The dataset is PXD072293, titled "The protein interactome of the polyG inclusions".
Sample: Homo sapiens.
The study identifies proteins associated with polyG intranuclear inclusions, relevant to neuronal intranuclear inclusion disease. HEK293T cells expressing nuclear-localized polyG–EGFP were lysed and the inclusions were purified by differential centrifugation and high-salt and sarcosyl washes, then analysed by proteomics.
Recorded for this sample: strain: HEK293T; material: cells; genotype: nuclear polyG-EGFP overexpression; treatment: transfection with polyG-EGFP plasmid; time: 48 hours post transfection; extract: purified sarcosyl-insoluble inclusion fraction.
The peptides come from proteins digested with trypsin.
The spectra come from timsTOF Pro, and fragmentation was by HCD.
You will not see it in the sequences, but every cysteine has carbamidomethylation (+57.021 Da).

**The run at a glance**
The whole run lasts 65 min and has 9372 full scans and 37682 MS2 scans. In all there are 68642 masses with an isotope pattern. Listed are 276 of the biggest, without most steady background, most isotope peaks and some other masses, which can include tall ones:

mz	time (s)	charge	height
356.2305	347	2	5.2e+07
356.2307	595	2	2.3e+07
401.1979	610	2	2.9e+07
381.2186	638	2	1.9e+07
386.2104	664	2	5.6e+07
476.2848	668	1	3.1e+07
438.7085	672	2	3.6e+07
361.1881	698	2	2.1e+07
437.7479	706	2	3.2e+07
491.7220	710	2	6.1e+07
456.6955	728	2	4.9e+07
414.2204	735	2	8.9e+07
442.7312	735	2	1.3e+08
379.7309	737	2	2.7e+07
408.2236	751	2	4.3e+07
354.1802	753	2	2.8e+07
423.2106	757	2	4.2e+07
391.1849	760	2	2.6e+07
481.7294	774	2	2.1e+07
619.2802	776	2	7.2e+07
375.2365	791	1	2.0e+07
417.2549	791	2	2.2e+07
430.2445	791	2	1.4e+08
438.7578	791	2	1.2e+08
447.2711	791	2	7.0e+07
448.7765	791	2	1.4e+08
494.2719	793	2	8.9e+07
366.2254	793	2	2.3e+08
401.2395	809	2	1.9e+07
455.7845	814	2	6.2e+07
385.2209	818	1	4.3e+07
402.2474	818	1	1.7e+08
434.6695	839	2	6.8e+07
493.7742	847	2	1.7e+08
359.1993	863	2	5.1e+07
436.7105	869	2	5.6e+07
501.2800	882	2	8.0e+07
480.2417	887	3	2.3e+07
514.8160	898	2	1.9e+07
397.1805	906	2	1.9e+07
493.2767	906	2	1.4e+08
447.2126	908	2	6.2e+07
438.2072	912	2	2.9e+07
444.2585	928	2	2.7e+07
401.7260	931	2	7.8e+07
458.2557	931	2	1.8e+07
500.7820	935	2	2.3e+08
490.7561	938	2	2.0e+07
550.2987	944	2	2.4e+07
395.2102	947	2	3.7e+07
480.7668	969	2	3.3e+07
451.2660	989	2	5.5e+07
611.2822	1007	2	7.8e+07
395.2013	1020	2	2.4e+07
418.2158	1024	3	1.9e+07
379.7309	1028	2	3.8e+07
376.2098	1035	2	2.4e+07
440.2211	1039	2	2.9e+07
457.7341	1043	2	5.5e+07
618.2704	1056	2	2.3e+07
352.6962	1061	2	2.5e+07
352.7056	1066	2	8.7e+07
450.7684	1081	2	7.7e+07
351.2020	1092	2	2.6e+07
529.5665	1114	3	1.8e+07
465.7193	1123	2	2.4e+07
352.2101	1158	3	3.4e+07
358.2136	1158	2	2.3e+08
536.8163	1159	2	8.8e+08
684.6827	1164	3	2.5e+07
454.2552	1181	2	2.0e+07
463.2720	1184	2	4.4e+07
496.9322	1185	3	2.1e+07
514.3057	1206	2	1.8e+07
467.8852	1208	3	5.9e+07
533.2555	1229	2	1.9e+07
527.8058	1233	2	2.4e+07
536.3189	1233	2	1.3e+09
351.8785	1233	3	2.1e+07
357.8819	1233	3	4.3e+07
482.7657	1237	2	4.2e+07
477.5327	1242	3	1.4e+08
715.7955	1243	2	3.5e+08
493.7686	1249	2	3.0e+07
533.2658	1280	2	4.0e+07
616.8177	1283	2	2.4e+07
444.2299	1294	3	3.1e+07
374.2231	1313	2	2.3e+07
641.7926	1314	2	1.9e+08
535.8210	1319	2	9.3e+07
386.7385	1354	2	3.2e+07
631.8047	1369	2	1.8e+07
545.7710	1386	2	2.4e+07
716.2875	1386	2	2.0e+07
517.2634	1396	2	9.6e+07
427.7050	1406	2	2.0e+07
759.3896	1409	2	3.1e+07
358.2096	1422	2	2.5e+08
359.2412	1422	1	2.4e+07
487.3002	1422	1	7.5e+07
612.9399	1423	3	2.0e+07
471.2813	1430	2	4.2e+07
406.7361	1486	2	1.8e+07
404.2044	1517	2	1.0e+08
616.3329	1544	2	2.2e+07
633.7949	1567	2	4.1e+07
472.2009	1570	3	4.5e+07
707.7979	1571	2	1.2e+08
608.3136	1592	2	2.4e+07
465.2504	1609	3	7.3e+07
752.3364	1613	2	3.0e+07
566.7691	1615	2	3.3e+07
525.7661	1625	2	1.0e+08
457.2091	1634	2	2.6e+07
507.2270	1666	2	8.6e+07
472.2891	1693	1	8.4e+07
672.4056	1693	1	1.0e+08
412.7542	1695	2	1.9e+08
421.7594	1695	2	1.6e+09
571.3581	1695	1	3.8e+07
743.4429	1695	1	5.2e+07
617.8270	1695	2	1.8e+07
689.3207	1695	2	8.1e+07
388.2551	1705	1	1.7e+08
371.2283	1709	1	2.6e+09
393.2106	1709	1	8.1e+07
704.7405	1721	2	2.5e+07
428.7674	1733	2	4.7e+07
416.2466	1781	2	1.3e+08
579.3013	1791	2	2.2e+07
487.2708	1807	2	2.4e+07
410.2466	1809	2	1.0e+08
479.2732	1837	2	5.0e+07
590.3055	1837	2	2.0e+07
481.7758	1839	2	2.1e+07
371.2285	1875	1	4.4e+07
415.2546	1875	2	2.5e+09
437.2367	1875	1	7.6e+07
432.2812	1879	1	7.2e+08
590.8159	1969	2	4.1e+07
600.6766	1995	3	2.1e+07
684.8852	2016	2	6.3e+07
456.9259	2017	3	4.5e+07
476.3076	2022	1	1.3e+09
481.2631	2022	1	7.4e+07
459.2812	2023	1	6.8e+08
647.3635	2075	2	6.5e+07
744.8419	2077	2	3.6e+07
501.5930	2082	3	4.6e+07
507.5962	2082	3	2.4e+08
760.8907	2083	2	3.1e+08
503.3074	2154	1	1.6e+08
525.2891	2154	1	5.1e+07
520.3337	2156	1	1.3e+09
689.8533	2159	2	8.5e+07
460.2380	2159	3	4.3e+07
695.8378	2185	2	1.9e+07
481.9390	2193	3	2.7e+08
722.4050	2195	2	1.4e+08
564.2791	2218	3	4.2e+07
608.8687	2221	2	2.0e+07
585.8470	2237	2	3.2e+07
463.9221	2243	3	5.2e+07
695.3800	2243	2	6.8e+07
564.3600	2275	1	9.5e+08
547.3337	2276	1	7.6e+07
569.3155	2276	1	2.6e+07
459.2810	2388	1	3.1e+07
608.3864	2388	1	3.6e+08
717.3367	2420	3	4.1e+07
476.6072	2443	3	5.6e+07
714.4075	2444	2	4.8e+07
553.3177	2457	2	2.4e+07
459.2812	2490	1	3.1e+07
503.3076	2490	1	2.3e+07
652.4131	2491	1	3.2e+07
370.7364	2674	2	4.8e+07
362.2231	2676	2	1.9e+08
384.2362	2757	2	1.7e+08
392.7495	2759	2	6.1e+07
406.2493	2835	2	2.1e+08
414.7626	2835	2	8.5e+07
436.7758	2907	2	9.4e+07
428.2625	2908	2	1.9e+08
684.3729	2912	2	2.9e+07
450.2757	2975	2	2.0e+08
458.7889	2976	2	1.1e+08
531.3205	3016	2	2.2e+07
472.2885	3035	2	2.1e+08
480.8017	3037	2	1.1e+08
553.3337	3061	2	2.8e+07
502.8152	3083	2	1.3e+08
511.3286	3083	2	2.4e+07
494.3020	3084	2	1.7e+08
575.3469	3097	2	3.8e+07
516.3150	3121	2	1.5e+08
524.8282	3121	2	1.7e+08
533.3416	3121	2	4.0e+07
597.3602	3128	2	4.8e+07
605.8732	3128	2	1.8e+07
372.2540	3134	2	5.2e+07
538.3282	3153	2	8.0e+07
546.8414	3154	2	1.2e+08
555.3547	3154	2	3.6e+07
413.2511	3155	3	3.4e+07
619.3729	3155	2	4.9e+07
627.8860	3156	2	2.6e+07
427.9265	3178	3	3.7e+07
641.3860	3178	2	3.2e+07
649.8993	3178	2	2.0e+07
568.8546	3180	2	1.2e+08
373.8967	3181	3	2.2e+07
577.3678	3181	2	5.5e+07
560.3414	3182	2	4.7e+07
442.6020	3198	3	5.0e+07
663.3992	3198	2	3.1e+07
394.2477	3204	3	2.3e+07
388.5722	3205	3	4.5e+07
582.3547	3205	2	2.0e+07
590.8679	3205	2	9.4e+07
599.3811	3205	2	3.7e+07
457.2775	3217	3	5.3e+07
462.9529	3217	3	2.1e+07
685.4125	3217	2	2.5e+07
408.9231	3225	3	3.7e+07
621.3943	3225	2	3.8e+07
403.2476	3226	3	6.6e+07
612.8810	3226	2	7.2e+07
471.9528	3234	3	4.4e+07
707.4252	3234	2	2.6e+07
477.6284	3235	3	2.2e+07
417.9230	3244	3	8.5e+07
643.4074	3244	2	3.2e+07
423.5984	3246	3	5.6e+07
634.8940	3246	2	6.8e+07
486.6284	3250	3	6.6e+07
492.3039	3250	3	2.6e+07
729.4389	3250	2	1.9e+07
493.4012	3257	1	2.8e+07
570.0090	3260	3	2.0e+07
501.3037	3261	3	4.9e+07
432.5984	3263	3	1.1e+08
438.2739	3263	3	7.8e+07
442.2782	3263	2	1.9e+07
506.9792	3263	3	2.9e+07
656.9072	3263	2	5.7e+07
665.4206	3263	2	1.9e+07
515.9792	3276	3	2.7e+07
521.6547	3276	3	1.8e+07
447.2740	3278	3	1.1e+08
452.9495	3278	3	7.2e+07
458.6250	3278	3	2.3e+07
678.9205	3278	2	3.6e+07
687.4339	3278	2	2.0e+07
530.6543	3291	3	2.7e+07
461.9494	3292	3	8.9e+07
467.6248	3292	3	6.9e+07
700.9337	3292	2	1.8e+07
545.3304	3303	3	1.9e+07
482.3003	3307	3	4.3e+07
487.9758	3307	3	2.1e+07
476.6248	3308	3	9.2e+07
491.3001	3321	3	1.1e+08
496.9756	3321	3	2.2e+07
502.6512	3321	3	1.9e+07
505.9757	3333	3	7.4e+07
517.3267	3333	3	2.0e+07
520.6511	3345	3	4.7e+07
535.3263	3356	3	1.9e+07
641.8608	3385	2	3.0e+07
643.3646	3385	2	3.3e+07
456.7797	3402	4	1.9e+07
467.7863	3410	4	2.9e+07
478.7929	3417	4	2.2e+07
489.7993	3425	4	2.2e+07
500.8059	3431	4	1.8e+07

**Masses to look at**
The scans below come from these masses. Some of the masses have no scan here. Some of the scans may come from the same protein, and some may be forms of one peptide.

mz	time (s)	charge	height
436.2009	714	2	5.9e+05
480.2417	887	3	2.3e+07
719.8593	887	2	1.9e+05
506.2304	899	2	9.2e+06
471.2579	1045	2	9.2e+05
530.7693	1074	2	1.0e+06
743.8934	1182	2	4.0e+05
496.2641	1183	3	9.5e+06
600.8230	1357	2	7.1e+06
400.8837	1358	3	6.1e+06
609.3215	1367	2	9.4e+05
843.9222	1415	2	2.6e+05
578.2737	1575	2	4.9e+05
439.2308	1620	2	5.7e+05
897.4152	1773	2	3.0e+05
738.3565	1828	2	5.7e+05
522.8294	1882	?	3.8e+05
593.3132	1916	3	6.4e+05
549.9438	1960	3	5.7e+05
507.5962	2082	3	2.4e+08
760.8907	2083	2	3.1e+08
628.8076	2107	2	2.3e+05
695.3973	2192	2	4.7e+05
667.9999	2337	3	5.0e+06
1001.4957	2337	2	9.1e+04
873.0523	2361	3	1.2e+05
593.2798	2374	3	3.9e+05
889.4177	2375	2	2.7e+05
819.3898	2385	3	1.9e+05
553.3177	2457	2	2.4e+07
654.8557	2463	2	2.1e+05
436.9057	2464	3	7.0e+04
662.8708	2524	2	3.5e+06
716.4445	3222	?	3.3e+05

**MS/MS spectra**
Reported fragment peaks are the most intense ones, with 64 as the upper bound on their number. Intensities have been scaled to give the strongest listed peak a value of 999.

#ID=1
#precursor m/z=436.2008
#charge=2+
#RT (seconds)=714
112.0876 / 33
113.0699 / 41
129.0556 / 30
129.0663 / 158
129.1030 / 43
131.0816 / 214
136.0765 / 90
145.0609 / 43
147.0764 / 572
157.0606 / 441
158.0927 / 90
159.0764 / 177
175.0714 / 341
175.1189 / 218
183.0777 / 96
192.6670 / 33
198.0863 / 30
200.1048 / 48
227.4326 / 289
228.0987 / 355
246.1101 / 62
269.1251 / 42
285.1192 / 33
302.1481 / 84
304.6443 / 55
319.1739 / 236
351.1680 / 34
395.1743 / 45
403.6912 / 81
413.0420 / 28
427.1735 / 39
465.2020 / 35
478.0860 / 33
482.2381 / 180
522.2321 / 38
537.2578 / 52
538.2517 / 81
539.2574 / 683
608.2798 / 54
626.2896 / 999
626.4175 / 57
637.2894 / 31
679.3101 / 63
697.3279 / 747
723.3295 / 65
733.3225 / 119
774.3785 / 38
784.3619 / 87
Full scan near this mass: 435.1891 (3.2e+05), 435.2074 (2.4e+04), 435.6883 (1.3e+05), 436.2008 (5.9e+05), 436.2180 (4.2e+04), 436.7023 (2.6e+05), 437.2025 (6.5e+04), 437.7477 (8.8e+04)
Fragment annotation: {"175.1189": "y1", "319.1739": "y3", "482.2381": "y4", "539.2574": "y5", "626.2896": "y6", "697.3279": "y7", "784.3619": "y8", "175.0714": "b2", "246.1101": "b3", "158.0927": "y1-NH3", "302.1481": "y3-NH3", "522.2321": "y5-NH3", "608.2798": "y6-H2O", "304.6443": "y6-H2O++", "679.3101": "y7-H2O", "157.0606": "b2-H2O", "228.0987": "b3-H2O", "147.0764": "a2", "131.0816": "int(SA-CO)", "145.0609": "int(SG)", "159.0764": "int(SA)", "112.0876": "imm R-NH3", "136.0765": "imm Y"}
Assignment: SSASGYGSR [99%]

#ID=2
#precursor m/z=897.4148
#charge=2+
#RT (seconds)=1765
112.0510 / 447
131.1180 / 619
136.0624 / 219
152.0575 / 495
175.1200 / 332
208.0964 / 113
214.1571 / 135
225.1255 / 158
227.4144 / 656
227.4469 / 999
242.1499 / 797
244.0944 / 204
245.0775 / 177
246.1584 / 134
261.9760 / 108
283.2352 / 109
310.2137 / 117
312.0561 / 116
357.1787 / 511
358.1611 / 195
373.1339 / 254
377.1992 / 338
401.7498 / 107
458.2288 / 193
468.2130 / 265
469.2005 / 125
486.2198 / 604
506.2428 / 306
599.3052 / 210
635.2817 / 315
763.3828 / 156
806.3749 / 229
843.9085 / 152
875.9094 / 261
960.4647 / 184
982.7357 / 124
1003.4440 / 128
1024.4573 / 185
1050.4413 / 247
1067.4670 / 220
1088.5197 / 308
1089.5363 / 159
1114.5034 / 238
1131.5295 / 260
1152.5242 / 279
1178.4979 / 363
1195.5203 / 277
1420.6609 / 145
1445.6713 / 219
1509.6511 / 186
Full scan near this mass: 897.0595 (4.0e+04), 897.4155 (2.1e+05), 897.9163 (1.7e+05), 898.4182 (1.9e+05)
Fragment annotation: {"175.1200": "y1", "246.1584": "y2", "377.1992": "y3", "506.2428": "y4", "635.2817": "y5", "806.3749": "y6", "1067.4670": "y8", "1195.5203": "y9", "242.1499": "b2", "357.1787": "b3", "486.2198": "b4", "599.3052": "b5", "1050.4413": "y8-NH3", "1131.5295": "y9-CH4SO", "1178.4979": "y9-NH3", "225.1255": "b2-NH3", "468.2130": "b4-H2O", "469.2005": "b4-NH3", "214.1571": "a2", "458.2288": "a4", "244.0944": "int(QD)", "245.0775": "int(DE)", "358.1611": "int(DEI)", "373.1339": "int(QDE)"}
Assignment: LQDEIQNM[Oxidation]K[Carbamyl]EEMAR [85%]

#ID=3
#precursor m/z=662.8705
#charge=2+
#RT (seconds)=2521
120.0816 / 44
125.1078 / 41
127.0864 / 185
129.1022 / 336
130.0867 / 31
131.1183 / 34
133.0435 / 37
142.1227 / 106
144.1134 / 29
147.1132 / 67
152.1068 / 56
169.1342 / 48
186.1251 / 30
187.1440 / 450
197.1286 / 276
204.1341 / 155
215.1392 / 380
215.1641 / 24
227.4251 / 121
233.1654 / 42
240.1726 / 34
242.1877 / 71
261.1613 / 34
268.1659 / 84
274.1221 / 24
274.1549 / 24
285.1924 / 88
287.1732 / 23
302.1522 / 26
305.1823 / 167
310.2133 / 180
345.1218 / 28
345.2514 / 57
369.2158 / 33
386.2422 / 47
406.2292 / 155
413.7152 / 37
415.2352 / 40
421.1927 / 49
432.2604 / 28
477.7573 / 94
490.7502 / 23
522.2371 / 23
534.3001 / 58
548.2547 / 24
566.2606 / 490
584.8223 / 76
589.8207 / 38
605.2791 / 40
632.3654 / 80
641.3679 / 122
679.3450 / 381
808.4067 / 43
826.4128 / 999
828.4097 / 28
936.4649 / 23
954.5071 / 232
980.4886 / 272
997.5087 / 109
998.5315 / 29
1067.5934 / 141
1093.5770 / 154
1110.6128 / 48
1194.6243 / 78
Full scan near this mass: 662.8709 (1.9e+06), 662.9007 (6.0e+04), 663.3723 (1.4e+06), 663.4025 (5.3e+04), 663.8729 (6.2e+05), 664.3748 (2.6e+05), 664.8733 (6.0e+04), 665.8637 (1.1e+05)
Fragment annotation: no assignments
Assignment: unidentified

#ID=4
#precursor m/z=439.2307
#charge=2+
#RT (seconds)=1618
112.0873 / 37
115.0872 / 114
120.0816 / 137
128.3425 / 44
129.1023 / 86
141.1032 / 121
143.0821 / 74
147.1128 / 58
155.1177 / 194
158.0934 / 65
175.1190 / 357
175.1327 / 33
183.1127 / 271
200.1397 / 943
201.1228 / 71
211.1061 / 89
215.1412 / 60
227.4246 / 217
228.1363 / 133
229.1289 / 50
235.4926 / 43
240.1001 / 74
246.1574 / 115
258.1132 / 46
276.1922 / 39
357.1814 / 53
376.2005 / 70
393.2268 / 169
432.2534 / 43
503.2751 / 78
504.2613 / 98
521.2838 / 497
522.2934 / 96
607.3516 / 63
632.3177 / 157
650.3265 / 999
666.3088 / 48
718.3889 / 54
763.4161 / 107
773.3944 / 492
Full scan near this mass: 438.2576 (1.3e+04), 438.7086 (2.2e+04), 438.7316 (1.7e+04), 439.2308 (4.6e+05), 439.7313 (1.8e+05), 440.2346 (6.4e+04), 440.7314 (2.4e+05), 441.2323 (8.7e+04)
Fragment annotation: {"175.1190": "y1", "246.1574": "y2", "393.2268": "y3", "521.2838": "y4", "650.3265": "y5", "763.4161": "y6", "228.1363": "b2", "357.1814": "b3", "158.0934": "y1-NH3", "229.1289": "y2-NH3", "376.2005": "y3-NH3", "503.2751": "y4-H2O", "504.2613": "y4-NH3", "632.3177": "y5-H2O", "211.1061": "b2-NH3", "200.1397": "a2", "112.0873": "imm R-NH3", "120.0816": "imm F"}
Assignment: NLEQFAR [99%]

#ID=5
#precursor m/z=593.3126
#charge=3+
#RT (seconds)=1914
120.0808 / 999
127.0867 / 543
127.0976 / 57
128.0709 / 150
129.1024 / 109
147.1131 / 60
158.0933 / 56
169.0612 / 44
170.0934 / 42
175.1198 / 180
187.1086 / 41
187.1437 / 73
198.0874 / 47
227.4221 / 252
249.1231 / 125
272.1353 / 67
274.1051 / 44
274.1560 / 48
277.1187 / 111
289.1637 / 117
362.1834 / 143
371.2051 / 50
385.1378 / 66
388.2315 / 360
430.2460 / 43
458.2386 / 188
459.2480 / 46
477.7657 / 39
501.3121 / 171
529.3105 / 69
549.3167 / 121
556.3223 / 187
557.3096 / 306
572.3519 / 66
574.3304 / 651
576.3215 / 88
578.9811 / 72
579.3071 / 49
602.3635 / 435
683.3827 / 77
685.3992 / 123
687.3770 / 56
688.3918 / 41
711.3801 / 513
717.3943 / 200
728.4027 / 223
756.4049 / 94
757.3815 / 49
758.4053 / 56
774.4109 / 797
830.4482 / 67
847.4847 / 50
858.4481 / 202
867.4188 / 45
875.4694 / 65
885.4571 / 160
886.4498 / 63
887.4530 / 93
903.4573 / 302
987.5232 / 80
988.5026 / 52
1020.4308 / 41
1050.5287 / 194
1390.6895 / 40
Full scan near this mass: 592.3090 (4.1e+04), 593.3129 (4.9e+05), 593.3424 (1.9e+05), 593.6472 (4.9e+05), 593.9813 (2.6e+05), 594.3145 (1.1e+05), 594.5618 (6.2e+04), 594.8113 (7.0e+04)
Fragment annotation: {"175.1198": "y1", "289.1637": "y2", "388.2315": "y3", "501.3121": "y4", "602.3635": "y5", "717.3943": "y6", "774.4109": "y7", "903.4573": "y8", "1050.5287": "y9", "458.2386": "b4", "557.3096": "b5", "728.4027": "b6", "875.4694": "b7", "1390.6895": "b12", "158.0933": "y1-NH3", "272.1353": "y2-NH3", "371.2051": "y3-NH3", "756.4049": "y7-H2O", "757.3815": "y7-NH3", "885.4571": "y8-H2O", "711.3801": "b6-NH3", "858.4481": "b7-NH3", "430.2460": "a4", "529.3105": "a5", "847.4847": "a7", "249.1231": "int(FE-CO)", "274.1051": "int(GDT)", "277.1187": "int(FE)", "120.0808": "imm F"}
Assignment: TRAEVK[Carbamyl]FEGDTLVNR [90%]

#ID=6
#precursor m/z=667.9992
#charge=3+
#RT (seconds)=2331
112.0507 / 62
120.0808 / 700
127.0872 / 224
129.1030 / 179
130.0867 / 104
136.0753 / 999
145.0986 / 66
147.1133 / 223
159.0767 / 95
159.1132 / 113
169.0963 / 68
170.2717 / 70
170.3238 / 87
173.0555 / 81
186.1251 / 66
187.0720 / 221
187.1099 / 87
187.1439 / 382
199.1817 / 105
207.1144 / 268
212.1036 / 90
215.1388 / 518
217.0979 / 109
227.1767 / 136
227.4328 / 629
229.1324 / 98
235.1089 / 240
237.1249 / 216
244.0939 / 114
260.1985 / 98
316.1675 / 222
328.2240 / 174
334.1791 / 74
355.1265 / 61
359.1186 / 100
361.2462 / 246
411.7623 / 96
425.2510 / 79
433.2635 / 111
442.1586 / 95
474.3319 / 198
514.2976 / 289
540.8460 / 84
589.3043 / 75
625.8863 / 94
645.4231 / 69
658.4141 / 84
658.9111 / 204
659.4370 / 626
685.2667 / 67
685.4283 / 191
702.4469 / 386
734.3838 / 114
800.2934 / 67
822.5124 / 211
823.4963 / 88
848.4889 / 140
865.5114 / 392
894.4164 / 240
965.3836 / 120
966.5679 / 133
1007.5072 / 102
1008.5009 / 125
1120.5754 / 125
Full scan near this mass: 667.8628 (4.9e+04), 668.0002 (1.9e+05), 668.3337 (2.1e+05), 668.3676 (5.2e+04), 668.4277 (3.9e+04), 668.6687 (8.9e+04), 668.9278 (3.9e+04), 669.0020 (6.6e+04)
Fragment annotation: {"147.1133": "y1", "260.1985": "y2", "361.2462": "y3", "474.3319": "y4", "702.4469": "y6", "865.5114": "y7", "433.2635": "y7++", "966.5679": "y8", "235.1089": "b2", "334.1791": "b3", "965.3836": "b10", "129.1030": "y1-H2O", "130.0867": "y1-NH3", "685.4283": "y6-NH3", "848.4889": "y7-NH3", "217.0979": "b2-H2O", "316.1675": "b3-H2O", "207.1144": "a2", "159.0767": "int(GE-CO)", "159.1132": "int(SV-CO)", "169.0963": "int(SV-H2O)", "173.0555": "int(GD)", "187.0720": "int(GE)", "187.1099": "int(SV)", "187.1439": "int(LT-CO)", "215.1388": "int(LT)", "229.1324": "int(GK[Carbamyl])", "244.0939": "int(GEG)", "328.2240": "int(LTL)", "359.1186": "int(GEGD)", "120.0808": "imm F", "136.0753": "imm Y"}
Assignment: FSVSGEGEGDATYGK[Carbamyl]LTLK [90%]

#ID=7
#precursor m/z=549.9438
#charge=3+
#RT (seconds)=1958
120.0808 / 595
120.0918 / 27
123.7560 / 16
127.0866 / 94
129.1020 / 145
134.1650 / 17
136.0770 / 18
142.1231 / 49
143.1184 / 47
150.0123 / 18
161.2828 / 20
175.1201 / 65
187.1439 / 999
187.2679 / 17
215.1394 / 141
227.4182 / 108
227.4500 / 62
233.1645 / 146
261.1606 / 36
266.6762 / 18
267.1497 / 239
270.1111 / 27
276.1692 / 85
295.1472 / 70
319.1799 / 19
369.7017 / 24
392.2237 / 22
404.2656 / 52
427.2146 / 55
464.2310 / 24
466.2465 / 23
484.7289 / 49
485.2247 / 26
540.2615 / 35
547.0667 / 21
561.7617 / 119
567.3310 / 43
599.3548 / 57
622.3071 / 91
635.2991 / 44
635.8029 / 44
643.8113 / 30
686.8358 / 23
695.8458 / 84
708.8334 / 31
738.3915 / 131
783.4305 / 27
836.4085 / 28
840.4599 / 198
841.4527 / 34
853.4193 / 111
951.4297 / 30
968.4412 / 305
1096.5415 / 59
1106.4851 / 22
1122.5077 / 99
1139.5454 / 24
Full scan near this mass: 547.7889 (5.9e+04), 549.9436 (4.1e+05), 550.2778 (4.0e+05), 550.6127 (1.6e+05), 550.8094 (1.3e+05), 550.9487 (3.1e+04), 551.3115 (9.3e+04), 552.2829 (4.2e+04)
Fragment annotation: {"175.1201": "y1", "276.1692": "y2", "404.2656": "y3", "567.3310": "y4", "738.3915": "y6", "369.7017": "y6++", "853.4193": "y7", "427.2146": "y7++", "968.4412": "y8", "484.7289": "y8++", "1139.5454": "y9", "643.8113": "y10++", "215.1394": "b2", "686.8358": "b11++", "836.4085": "y7-NH3", "951.4297": "y8-NH3", "1122.5077": "y9-NH3", "561.7617": "y9-NH3++", "635.2991": "y10-NH3++", "708.8334": "y11-NH3++", "187.1439": "a2", "233.1645": "int(IF-CO)", "261.1606": "int(IF)", "267.1497": "int(FF-CO)", "295.1472": "int(FF)", "319.1799": "int(FK[Carbamyl])", "466.2465": "int(FFK[Carbamyl])", "120.0808": "imm F", "136.0770": "imm Y", "635.8029": "y10-NH3++ iso1"}
Assignment: TIFFK[Carbamyl]DDGNYKTR [55%] or [Carbamyl]-TIFFKDDGNYKTR [30%]
The fragments leave the site open.

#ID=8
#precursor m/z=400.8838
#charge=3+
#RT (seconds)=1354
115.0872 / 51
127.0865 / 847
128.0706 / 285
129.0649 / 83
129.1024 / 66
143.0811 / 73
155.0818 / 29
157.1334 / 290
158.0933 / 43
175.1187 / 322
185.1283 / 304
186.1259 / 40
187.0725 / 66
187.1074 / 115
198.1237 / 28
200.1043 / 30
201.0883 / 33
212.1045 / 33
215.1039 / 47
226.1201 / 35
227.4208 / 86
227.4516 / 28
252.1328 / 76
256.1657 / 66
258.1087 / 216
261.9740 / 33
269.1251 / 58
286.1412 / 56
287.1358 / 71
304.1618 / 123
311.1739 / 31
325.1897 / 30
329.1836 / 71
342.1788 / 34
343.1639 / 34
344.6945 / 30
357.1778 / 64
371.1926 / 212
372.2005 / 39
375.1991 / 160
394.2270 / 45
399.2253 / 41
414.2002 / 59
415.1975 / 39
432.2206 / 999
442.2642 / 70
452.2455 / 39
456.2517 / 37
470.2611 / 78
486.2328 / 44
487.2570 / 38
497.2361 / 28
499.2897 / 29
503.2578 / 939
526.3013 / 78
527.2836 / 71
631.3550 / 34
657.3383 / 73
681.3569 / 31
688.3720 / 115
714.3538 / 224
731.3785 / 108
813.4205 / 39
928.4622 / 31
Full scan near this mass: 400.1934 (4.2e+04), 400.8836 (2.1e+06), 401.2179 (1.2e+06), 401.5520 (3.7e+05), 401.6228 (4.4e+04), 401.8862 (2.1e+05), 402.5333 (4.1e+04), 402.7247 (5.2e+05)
Fragment annotation: {"175.1187": "y1", "304.1618": "y2", "375.1991": "y3", "432.2206": "y4", "503.2578": "y5", "252.1328": "y5++", "731.3785": "y7", "185.1283": "b2", "256.1657": "b3", "371.1926": "b4", "470.2611": "b5", "527.2836": "b6", "158.0933": "y1-NH3", "287.1358": "y2-NH3", "415.1975": "y4-NH3", "486.2328": "y5-NH3", "657.3383": "y6-NH3", "714.3538": "y7-NH3", "813.4205": "y8-NH3", "681.3569": "b7-NH3", "157.1334": "a2", "442.2642": "a5", "499.2897": "a6", "115.0872": "int(AA-CO)", "129.0649": "int(AG)", "143.0811": "int(AA)", "187.0725": "int(AD)", "187.1074": "int(DV-CO)", "200.1043": "int(AGA)", "201.0883": "int(AE)", "215.1039": "int(DV)", "258.1087": "int(AAD)", "286.1412": "int(ADV)", "343.1639": "int(ADVG)", "357.1778": "int(AADV)"}
Assignment: LAADVGK[Carbamyl]AGAER [90%]

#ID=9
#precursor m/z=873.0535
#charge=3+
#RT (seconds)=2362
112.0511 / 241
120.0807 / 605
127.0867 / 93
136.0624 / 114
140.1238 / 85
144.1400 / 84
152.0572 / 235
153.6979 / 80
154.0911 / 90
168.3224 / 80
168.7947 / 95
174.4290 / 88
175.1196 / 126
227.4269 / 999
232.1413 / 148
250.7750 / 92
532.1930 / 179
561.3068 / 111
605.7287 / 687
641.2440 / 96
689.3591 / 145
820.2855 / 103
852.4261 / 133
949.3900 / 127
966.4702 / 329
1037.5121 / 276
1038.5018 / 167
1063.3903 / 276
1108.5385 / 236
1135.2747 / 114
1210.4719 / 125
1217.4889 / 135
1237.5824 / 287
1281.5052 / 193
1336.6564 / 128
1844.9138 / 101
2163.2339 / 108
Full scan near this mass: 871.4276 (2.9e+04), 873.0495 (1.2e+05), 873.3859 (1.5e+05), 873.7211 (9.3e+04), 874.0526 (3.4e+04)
Fragment annotation: {"175.1196": "y1", "232.1413": "y2", "561.3068": "y5", "689.3591": "y6", "852.4261": "y7", "966.4702": "y8", "1037.5121": "y9", "1108.5385": "y10", "1237.5824": "y11", "1336.6564": "y12", "820.2855": "b6", "1063.3903": "b8", "532.1930": "b8++", "1210.4719": "b9", "605.7287": "b9++", "1281.5052": "b10", "641.2440": "b10++", "1217.4889": "b10-CH4SO", "120.0807": "imm F"}
Assignment: [Gln->pyro-Glu]-QM[Oxidation]REM[Oxidation]EENFAVEAANYQDTIGR [99%]

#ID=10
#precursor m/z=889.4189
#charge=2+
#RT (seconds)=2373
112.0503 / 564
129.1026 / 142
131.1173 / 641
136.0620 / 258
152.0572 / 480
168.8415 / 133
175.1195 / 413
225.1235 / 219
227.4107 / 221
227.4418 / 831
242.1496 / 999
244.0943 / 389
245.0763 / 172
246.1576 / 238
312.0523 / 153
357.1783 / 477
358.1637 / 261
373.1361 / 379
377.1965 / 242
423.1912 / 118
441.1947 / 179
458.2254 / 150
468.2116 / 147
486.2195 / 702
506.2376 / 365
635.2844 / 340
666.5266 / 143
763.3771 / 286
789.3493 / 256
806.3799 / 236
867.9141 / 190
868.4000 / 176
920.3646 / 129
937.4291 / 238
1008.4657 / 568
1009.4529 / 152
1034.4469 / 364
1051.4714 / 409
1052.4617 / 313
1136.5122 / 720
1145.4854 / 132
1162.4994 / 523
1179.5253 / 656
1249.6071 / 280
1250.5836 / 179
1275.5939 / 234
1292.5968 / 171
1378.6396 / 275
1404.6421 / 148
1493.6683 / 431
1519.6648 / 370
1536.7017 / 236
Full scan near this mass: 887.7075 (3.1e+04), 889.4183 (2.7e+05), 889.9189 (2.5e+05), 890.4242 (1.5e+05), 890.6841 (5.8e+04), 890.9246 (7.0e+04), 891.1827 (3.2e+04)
Relative to scan 2, the neutral mass is about 15.99 Da lighter. The peaks in common include that scan's b3, b4, y1, y2, y3, y4, y5 and y6. Shifted by that mass: that scan's y8 to 1051.4714, y9 to 1179.5253.
Fragment annotation: {"175.1195": "y1", "246.1576": "y2", "377.1965": "y3", "506.2376": "y4", "635.2844": "y5", "806.3799": "y6", "937.4291": "y7", "1051.4714": "y8", "1179.5253": "y9", "1292.5968": "y10", "1536.7017": "y12", "242.1496": "b2", "357.1783": "b3", "486.2195": "b4", "789.3493": "y6-NH3", "1034.4469": "y8-NH3", "1162.4994": "y9-NH3", "1275.5939": "y10-NH3", "1404.6421": "y11-NH3", "1519.6648": "y12-NH3", "225.1235": "b2-NH3", "468.2116": "b4-H2O", "458.2254": "a4", "244.0943": "int(QD)", "245.0763": "int(DE)", "358.1637": "int(DEI)", "373.1361": "int(QDE)"}
Assignment: LQDEIQNMK[Carbamyl]EEMAR [90%]

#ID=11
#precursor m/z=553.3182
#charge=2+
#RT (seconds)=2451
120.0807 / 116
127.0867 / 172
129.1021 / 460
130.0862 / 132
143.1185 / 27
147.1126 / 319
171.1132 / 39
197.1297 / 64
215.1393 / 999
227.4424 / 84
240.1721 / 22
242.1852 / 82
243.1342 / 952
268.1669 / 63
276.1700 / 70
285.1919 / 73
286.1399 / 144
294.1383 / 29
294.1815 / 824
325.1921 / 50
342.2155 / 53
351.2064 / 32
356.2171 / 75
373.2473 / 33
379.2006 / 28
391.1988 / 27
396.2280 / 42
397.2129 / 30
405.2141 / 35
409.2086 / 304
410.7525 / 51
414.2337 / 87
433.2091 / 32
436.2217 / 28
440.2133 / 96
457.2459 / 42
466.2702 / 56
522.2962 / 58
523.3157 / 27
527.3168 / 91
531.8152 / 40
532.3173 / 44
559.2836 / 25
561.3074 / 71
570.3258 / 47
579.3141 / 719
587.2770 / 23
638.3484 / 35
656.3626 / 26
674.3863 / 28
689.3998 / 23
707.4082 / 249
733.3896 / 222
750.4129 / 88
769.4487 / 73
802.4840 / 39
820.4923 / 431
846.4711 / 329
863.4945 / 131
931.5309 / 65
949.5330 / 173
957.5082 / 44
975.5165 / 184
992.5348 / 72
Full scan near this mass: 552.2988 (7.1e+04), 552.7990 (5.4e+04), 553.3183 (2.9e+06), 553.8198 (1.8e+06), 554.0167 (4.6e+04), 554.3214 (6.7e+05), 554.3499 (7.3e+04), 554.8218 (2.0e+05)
Fragment annotation: {"147.1126": "y1", "294.1815": "y2", "409.2086": "y3", "522.2962": "y4", "579.3141": "y5", "707.4082": "y6", "820.4923": "y7", "410.7525": "y7++", "949.5330": "y8", "286.1399": "b2", "527.3168": "b4", "130.0862": "y1-NH3", "276.1700": "y2-H2O", "391.1988": "y3-H2O", "561.3074": "y5-H2O", "689.3998": "y6-H2O", "802.4840": "y7-H2O", "931.5309": "y8-H2O", "466.2702": "y8-H2O++", "129.1021": "a1", "143.1185": "int(GI-CO)", "171.1132": "int(GI)", "215.1393": "int(EL-CO)", "242.1852": "int(LK)", "243.1342": "int(EL)", "414.2337": "int(KGID)", "433.2091": "int(GIDF)", "120.0807": "imm F"}
Assignment: [Carbamyl]-IELKGIDFK [60%] or IELK[Carbamyl]GIDFK [25%]
The fragments leave the site open.

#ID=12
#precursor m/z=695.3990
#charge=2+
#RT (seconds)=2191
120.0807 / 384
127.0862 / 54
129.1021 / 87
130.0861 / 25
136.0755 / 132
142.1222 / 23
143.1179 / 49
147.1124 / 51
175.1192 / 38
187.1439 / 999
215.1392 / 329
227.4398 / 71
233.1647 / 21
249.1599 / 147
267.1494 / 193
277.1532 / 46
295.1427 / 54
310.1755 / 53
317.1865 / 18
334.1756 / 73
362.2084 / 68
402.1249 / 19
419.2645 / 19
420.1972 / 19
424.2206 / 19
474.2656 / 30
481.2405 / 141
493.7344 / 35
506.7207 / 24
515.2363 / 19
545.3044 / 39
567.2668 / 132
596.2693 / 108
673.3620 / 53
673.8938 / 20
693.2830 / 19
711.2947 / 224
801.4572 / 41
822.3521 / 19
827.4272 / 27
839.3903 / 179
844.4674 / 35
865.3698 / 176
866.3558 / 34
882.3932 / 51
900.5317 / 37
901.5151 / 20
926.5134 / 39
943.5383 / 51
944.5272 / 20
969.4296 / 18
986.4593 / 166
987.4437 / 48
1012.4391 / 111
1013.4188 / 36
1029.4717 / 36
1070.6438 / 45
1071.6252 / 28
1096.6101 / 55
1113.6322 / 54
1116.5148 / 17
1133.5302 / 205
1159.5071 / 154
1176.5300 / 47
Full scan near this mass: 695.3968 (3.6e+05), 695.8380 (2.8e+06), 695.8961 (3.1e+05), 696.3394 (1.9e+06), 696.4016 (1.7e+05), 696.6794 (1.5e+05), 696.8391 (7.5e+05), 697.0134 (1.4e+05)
Fragment annotation: {"175.1192": "y1", "474.2656": "y4", "545.3044": "y5", "673.3620": "y6", "844.4674": "y7", "943.5383": "y8", "1113.6322": "y10", "277.1532": "b2", "334.1756": "b3", "827.4272": "y7-NH3", "926.5134": "y8-NH3", "1096.6101": "y10-NH3", "249.1599": "a2", "136.0755": "imm Y"}
Assignment: YIGIVK[Carbamyl]QAGLER [40%]

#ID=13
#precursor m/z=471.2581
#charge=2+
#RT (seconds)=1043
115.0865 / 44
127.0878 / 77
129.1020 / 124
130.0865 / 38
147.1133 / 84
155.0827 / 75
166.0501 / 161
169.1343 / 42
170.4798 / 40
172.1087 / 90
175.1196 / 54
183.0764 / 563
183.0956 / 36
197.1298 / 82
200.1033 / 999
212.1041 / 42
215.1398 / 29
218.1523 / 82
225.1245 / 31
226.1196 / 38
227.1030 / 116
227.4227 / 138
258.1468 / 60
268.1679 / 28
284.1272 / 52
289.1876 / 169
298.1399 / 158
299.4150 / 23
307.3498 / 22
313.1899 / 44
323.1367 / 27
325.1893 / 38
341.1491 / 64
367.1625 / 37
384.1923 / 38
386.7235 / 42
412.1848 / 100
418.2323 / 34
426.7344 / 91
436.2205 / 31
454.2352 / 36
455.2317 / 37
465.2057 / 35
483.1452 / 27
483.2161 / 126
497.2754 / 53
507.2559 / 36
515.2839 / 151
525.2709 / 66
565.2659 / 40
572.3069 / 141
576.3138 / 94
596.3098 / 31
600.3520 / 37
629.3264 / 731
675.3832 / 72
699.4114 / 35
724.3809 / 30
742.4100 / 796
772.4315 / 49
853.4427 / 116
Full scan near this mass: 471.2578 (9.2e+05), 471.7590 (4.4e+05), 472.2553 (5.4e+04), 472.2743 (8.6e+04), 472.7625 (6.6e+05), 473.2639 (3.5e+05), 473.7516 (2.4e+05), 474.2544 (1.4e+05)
Fragment annotation: {"147.1133": "y1", "218.1523": "y2", "289.1876": "y3", "418.2323": "y4", "515.2839": "y5", "258.1468": "y5++", "572.3069": "y6", "629.3264": "y7", "742.4100": "y8", "200.1033": "b2", "313.1899": "b3", "129.1020": "y1-H2O", "130.0865": "y1-NH3", "497.2754": "y5-H2O", "853.4427": "y9-NH3", "426.7344": "y9-H2O++", "183.0764": "b2-NH3", "507.2559": "b6-NH3", "172.1087": "a2", "127.0878": "int(GP-CO)", "155.0827": "int(GP)", "212.1041": "int(GGP)", "227.1030": "int(PE)", "284.1272": "int(GPE)", "298.1399": "int(PEA)", "325.1893": "int(LGGP)", "341.1491": "int(GGPE)"}
Assignment: AQLGGPEAAK [99%]

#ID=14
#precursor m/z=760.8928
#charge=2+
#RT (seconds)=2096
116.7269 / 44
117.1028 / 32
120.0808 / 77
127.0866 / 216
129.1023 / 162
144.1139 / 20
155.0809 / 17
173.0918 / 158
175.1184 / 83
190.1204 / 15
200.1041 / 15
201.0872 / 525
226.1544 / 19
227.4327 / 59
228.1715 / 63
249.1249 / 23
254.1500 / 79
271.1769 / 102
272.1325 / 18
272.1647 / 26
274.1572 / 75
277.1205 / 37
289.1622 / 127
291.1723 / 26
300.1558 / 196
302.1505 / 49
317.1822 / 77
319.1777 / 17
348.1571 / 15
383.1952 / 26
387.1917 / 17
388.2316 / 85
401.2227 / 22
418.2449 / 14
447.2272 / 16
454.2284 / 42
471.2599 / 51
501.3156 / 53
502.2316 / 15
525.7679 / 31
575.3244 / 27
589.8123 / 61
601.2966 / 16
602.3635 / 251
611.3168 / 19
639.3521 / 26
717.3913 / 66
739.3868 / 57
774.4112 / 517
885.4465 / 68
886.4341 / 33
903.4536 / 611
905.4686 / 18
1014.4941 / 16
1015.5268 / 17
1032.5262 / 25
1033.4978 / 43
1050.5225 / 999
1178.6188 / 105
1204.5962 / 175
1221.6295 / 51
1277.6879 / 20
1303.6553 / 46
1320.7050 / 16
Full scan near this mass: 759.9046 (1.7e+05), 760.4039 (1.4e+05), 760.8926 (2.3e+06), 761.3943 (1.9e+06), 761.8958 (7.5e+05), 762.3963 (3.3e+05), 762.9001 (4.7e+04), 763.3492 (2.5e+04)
Compared with scan 5, this peptide measures about 257.14 Da lighter. Recurring here: scan 5's y2, y3, y4, y5, y6, y7, y8 and y9. Moved by the same mass: scan 5's b4 to 201.0872 (b2 here), b5 to 300.1558 (b3 here), b6 to 471.2599 (b4 here).
Fragment annotation: {"175.1184": "y1", "289.1622": "y2", "388.2316": "y3", "501.3156": "y4", "602.3635": "y5", "717.3913": "y6", "774.4112": "y7", "903.4536": "y8", "1050.5225": "y9", "525.7679": "y9++", "1221.6295": "y10", "611.3168": "y10++", "1320.7050": "y11", "201.0872": "b2", "300.1558": "b3", "471.2599": "b4", "272.1325": "y2-NH3", "885.4465": "y8-H2O", "886.4341": "y8-NH3", "1033.4978": "y9-NH3", "1204.5962": "y10-NH3", "1303.6553": "y11-NH3", "454.2284": "b4-NH3", "601.2966": "b5-NH3", "173.0918": "a2", "272.1647": "a3", "249.1249": "int(FE-CO)", "271.1769": "int(VK[Carbamyl])", "277.1205": "int(FE)", "319.1777": "int(K[Carbamyl]F)", "418.2449": "int(VK[Carbamyl]F)", "120.0808": "imm F"}
Assignment: AEVK[Carbamyl]FEGDTLVNR [90%]

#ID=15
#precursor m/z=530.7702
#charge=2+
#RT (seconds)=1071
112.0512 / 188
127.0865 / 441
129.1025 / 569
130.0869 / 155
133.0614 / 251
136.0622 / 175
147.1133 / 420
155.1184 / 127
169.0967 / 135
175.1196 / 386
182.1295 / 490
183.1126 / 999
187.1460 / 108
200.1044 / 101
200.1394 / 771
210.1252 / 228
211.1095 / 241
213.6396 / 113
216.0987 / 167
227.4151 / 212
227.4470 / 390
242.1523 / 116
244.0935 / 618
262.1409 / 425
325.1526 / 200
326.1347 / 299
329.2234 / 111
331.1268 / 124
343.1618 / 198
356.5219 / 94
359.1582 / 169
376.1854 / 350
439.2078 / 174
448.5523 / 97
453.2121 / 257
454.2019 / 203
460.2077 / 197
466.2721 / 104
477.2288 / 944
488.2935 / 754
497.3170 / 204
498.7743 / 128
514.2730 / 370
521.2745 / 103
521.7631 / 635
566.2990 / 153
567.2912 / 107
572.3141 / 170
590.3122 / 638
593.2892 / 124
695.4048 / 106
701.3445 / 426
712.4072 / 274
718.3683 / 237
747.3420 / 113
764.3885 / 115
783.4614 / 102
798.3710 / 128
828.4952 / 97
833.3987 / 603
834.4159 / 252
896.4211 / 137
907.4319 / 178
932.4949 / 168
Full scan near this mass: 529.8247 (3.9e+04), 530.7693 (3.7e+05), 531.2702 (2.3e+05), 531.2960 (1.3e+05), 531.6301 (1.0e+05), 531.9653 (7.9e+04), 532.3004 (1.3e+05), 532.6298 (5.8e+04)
Fragment annotation: {"147.1133": "y1", "262.1409": "y2", "376.1854": "y3", "477.2288": "y4", "590.3122": "y5", "718.3683": "y6", "833.3987": "y7", "343.1618": "b3", "129.1025": "y1-H2O", "130.0869": "y1-NH3", "359.1582": "y3-NH3", "460.2077": "y4-NH3", "572.3141": "y5-H2O", "701.3445": "y6-NH3", "210.1252": "b2-H2O", "211.1095": "b2-NH3", "325.1526": "b3-H2O", "326.1347": "b3-NH3", "453.2121": "b4-H2O", "454.2019": "b4-NH3", "566.2990": "b5-H2O", "896.4211": "b8-H2O", "200.1394": "a2", "521.7631": "parent-H2O++", "216.0987": "int(TN)", "242.1523": "int(QL)", "244.0935": "int(DQ)", "331.1268": "int(TND)"}
Assignment: QVDQLTNDK [99%]

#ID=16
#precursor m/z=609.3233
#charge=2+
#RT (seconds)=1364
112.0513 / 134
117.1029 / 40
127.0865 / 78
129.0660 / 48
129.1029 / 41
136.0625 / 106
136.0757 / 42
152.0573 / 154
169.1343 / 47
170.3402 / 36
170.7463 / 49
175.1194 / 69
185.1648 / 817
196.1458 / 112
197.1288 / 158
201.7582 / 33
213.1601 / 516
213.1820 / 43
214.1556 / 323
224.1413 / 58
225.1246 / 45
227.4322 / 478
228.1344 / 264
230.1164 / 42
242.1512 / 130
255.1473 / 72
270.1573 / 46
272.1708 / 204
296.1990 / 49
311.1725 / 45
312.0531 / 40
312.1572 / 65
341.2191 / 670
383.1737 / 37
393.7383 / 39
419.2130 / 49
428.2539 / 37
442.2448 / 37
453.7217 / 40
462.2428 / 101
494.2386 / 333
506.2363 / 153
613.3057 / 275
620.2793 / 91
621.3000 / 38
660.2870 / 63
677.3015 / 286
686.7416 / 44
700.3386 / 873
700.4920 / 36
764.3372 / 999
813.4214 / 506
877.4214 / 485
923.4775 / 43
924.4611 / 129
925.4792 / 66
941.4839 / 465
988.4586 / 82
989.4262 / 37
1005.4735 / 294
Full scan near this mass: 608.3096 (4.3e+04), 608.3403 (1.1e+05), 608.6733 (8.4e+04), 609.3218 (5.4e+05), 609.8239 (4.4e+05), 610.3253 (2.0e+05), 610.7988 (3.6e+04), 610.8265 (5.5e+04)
Fragment annotation: {"175.1194": "y1", "272.1708": "y2", "419.2130": "y3", "506.2363": "y4", "620.2793": "y5", "677.3015": "y6", "764.3372": "y7", "877.4214": "y8", "1005.4735": "y9", "213.1601": "b2", "341.2191": "b3", "255.1473": "y2-NH3", "442.2448": "y4-CH4SO", "613.3057": "y6-CH4SO", "660.2870": "y6-NH3", "700.3386": "y7-CH4SO", "813.4214": "y8-CH4SO", "941.4839": "y9-CH4SO", "988.4586": "y9-NH3", "494.2386": "y9-H2O++", "185.1648": "a2", "214.1556": "int(QI-CO)", "228.1344": "int(VQ)", "242.1512": "int(QI)", "428.2539": "int(VQIS)"}
Assignment: IVQISGNSM[Oxidation]PR [99%]

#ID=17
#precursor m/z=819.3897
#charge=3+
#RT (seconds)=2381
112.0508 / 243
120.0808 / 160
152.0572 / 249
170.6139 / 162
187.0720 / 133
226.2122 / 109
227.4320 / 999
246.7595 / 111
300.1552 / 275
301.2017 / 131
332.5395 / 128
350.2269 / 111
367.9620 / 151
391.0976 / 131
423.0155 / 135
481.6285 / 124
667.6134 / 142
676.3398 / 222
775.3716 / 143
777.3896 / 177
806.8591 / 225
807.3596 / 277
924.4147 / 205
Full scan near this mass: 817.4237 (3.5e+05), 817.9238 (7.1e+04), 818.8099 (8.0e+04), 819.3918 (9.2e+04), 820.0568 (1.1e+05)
Fragment annotation: {"676.3398": "y7", "777.3896": "y8", "924.4147": "y9", "806.8591": "y15++", "187.0720": "b2", "300.1552": "b3", "120.0808": "imm F", "807.3596": "y15++ iso1"}
Assignment: GELFVGQLPSEEM[Oxidation]VM[Oxidation]TGSQGATR [90%]

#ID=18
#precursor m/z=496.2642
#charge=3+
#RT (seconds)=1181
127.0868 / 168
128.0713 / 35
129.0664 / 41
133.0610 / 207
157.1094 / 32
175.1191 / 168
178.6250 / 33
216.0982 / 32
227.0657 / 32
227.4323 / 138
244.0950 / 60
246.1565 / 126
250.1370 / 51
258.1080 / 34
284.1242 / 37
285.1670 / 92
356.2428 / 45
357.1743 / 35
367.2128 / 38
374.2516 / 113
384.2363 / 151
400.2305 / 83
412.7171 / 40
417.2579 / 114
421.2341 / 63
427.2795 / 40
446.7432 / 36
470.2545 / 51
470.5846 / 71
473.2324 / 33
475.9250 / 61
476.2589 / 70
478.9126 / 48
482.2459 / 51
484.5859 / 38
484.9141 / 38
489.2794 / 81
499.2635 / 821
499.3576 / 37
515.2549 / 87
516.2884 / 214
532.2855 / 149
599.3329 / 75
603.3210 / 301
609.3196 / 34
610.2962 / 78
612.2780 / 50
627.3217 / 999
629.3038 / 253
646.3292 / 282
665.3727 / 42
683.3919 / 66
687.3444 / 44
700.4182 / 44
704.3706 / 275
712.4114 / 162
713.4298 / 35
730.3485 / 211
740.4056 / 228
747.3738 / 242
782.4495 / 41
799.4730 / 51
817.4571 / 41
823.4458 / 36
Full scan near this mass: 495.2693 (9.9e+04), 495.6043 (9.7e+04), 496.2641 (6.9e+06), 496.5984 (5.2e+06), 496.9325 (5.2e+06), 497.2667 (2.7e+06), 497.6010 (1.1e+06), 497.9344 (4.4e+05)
Fragment annotation: {"175.1191": "y1", "246.1565": "y2", "417.2579": "y3", "532.2855": "y4", "646.3292": "y5", "747.3738": "y6", "285.1670": "b2", "384.2363": "b3", "499.2635": "b4", "250.1370": "b4++", "627.3217": "b5", "740.4056": "b6", "421.2341": "b7++", "157.1094": "y1-H2O", "400.2305": "y3-NH3", "515.2549": "y4-NH3", "629.3038": "y5-NH3", "730.3485": "y6-NH3", "367.2128": "b3-NH3", "610.2962": "b5-NH3", "823.4458": "b7-H2O", "412.7171": "b7-NH3++", "356.2428": "a3", "712.4114": "a6", "216.0982": "int(TN)", "244.0950": "int(DQ)"}
Assignment: RQVDQLTNDK[Carbamyl]AR [90%]

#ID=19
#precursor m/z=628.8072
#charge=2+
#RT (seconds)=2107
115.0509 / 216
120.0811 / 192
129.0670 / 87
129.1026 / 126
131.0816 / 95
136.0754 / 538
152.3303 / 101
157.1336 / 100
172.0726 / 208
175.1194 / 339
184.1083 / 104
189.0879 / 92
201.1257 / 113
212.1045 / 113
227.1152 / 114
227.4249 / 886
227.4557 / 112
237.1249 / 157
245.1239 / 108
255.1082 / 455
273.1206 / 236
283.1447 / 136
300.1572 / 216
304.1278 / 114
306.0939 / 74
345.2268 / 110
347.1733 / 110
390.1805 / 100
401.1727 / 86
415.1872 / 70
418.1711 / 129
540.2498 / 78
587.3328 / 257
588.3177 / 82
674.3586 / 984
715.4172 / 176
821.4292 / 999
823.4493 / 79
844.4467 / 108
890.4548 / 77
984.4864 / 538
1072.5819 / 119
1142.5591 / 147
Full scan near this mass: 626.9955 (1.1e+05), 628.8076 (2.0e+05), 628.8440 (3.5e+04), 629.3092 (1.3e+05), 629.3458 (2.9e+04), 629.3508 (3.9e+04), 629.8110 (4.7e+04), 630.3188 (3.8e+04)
Fragment annotation: {"175.1194": "y1", "345.2268": "y3", "587.3328": "y5", "674.3586": "y6", "821.4292": "y7", "984.4864": "y8", "1142.5591": "y10", "115.0509": "b1", "172.0726": "b2", "273.1206": "b3", "255.1082": "b3-H2O", "418.1711": "b4-H2O", "245.1239": "a3", "120.0811": "imm F", "136.0754": "imm Y"}
Assignment: [Carbamyl]-AGTYFSNQAVR [90%]

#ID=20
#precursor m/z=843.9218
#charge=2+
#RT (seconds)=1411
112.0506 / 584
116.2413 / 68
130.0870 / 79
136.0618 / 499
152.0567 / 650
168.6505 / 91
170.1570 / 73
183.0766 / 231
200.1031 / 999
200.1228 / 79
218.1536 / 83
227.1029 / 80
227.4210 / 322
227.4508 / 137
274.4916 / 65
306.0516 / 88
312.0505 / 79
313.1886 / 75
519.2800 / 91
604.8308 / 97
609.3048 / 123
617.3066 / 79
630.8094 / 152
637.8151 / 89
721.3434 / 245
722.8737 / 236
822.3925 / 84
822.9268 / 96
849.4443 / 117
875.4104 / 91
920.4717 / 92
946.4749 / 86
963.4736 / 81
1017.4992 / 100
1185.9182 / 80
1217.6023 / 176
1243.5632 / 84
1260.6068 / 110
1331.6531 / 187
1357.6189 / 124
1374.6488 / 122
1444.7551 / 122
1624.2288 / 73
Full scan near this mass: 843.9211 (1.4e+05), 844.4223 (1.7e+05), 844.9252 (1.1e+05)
Fragment annotation: no assignments
Assignment: unassigned

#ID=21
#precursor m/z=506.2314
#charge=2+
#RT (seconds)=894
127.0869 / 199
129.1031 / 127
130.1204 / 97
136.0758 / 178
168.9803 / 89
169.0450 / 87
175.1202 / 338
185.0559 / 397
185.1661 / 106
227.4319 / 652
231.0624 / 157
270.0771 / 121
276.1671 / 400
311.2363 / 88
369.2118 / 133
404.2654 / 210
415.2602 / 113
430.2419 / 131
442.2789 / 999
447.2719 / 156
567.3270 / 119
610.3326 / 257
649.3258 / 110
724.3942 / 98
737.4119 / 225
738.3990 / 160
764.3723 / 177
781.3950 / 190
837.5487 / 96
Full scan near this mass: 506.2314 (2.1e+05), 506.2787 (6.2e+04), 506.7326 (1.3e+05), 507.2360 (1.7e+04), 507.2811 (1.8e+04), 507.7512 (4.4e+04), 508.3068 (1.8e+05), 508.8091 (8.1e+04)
Fragment annotation: {"175.1202": "y1", "276.1671": "y2", "447.2719": "y3", "610.3326": "y4", "781.3950": "y6", "231.0624": "b2", "430.2419": "y3-NH3", "764.3723": "y6-NH3", "270.0771": "b3-H2O", "136.0758": "imm Y"}
Assignment: DDGNYK[Carbamyl]TR [90%]

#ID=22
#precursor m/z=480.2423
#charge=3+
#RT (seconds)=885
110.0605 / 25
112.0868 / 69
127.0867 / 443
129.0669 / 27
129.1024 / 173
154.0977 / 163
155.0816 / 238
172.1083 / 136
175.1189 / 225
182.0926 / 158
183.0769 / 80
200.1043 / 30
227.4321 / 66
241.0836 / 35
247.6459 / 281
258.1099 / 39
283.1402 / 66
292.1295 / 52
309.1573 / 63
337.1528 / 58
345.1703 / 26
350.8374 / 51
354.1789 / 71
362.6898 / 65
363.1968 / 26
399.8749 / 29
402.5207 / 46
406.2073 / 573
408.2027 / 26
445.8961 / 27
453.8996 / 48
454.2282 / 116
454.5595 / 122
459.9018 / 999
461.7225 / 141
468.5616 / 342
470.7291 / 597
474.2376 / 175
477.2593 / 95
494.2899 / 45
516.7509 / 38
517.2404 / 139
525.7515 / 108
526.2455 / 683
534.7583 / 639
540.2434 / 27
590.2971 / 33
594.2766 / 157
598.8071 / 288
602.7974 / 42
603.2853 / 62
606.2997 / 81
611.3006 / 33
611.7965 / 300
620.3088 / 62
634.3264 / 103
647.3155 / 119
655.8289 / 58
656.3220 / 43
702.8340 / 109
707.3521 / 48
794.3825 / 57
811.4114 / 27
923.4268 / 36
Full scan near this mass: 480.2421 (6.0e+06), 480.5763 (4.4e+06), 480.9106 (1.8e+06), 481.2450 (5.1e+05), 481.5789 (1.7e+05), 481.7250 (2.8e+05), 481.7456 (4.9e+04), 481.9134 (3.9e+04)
Fragment annotation: {"175.1189": "y1", "494.2899": "y3", "247.6459": "y3++", "362.6898": "y5++", "811.4114": "y6", "406.2073": "y6++", "470.7291": "y7++", "534.7583": "y8++", "620.3088": "y9++", "655.8289": "y10++", "200.1043": "b2", "477.2593": "y3-NH3", "606.2997": "y4-NH3", "707.3521": "y5-NH3", "794.3825": "y6-NH3", "923.4268": "y7-NH3", "461.7225": "y7-H2O++", "525.7515": "y8-H2O++", "526.2455": "y8-NH3++", "611.3006": "y9-H2O++", "611.7965": "y9-NH3++", "647.3155": "y10-NH3++", "182.0926": "b2-H2O", "183.0769": "b2-NH3", "354.1789": "b3-NH3", "172.1083": "a2", "474.2376": "parent-H2O+++", "258.1099": "int(QE)", "112.0868": "imm R-NH3"}
Assignment: QAK[Carbamyl]QESTEYRR [90%]

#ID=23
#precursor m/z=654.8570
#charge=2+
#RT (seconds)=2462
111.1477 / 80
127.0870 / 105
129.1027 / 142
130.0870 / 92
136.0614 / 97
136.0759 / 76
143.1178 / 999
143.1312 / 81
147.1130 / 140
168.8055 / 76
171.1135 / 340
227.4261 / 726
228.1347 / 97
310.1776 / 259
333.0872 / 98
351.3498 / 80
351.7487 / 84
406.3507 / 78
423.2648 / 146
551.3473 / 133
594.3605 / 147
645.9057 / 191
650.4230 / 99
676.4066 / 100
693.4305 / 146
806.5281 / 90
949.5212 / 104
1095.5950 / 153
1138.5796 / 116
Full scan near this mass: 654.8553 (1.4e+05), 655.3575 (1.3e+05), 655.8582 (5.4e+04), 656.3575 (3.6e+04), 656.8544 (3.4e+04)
Fragment annotation: {"147.1130": "y1", "310.1776": "y2", "423.2648": "y3", "594.3605": "y4", "693.4305": "y5", "806.5281": "y6", "1138.5796": "y9", "171.1135": "b2", "228.1347": "b3", "129.1027": "y1-H2O", "130.0870": "y1-NH3", "676.4066": "y5-NH3", "949.5212": "y7-NH3", "143.1178": "a2", "333.0872": "int(GDC)", "136.0759": "imm Y"}
Assignment: GLGDCLVK[Carbamyl]IYK [90%]

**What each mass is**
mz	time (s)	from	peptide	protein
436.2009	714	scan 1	SSASGYGSR	SLTM
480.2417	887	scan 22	QAK[Carbamyl]QESTEYRR	VIM
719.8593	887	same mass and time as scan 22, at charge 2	QAK[Carbamyl]QESTEYRR	VIM
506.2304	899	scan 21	DDGNYK[Carbamyl]TR	GFP
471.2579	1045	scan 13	AQLGGPEAAK	HSPB1
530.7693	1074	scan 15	QVDQLTNDK	VIM
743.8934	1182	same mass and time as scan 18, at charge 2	RQVDQLTNDK[Carbamyl]AR	VIM
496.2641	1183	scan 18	RQVDQLTNDK[Carbamyl]AR	VIM
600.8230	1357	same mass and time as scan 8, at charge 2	LAADVGK[Carbamyl]AGAER	SLC25A5
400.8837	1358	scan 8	LAADVGK[Carbamyl]AGAER	SLC25A5
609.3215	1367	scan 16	IVQISGNSM[Oxidation]PR	SLTM
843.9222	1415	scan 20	not assigned	-
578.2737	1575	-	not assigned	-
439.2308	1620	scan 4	NLEQFAR	DDX24
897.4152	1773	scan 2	LQDEIQNM[Oxidation]K[Carbamyl]EEMAR	VIM
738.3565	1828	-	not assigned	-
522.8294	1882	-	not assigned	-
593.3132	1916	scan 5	TRAEVK[Carbamyl]FEGDTLVNR	GFP
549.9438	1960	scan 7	TIFFK[Carbamyl]DDGNYKTR (uncertain)	GFP, if the peptide is right
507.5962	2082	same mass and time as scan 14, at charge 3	AEVK[Carbamyl]FEGDTLVNR	GFP
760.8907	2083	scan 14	AEVK[Carbamyl]FEGDTLVNR	GFP
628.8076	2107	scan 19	[Carbamyl]-AGTYFSNQAVR	PDCD11
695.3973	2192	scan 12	YIGIVK[Carbamyl]QAGLER (only a guess)	HNRNPF, if the peptide is right
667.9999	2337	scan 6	FSVSGEGEGDATYGK[Carbamyl]LTLK	GFP
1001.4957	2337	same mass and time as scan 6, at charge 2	FSVSGEGEGDATYGK[Carbamyl]LTLK	GFP
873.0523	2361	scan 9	[Gln->pyro-Glu]-QM[Oxidation]REM[Oxidation]EENFAVEAANYQDTIGR	VIM
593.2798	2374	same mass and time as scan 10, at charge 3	LQDEIQNMK[Carbamyl]EEMAR	VIM
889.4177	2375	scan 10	LQDEIQNMK[Carbamyl]EEMAR	VIM
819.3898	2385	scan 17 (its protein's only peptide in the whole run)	GELFVGQLPSEEM[Oxidation]VM[Oxidation]TGSQGATR	NOC4L (rests on one peptide)
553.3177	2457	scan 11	[Carbamyl]-IELKGIDFK (site uncertain)	GFP
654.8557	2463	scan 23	GLGDCLVK[Carbamyl]IYK	SLC25A5
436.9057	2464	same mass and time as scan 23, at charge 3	GLGDCLVK[Carbamyl]IYK	SLC25A5
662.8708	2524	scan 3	not assigned	-
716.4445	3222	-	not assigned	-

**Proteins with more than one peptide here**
- Scans 1 and 16: 2 peptides of SAFB-like transcription modulator (SLTM, Q9NWH9). These scans cover residues 922-930 and 1007-1017 of its 1034 residues.
- Scans 2, 9, 10, 15, 18 and 22: 5 peptides of Vimentin (VIM, P08670). These scans cover residues 159-170, 311-321 and 343-378 of its 466 residues.
- Scans 5, 6, 11, 14 and 21: 5 peptides of Green fluorescent protein (GFP, P42212, Aequorea victoria). These scans cover residues 27-45 and 102-131 of its 238 residues. Scan 7 may belong here too.
- Scans 8 and 23: 2 peptides of ADP/ATP translocase 2 (SLC25A5, P05141). These scans cover residues 141-152 and 156-166 of its 298 residues.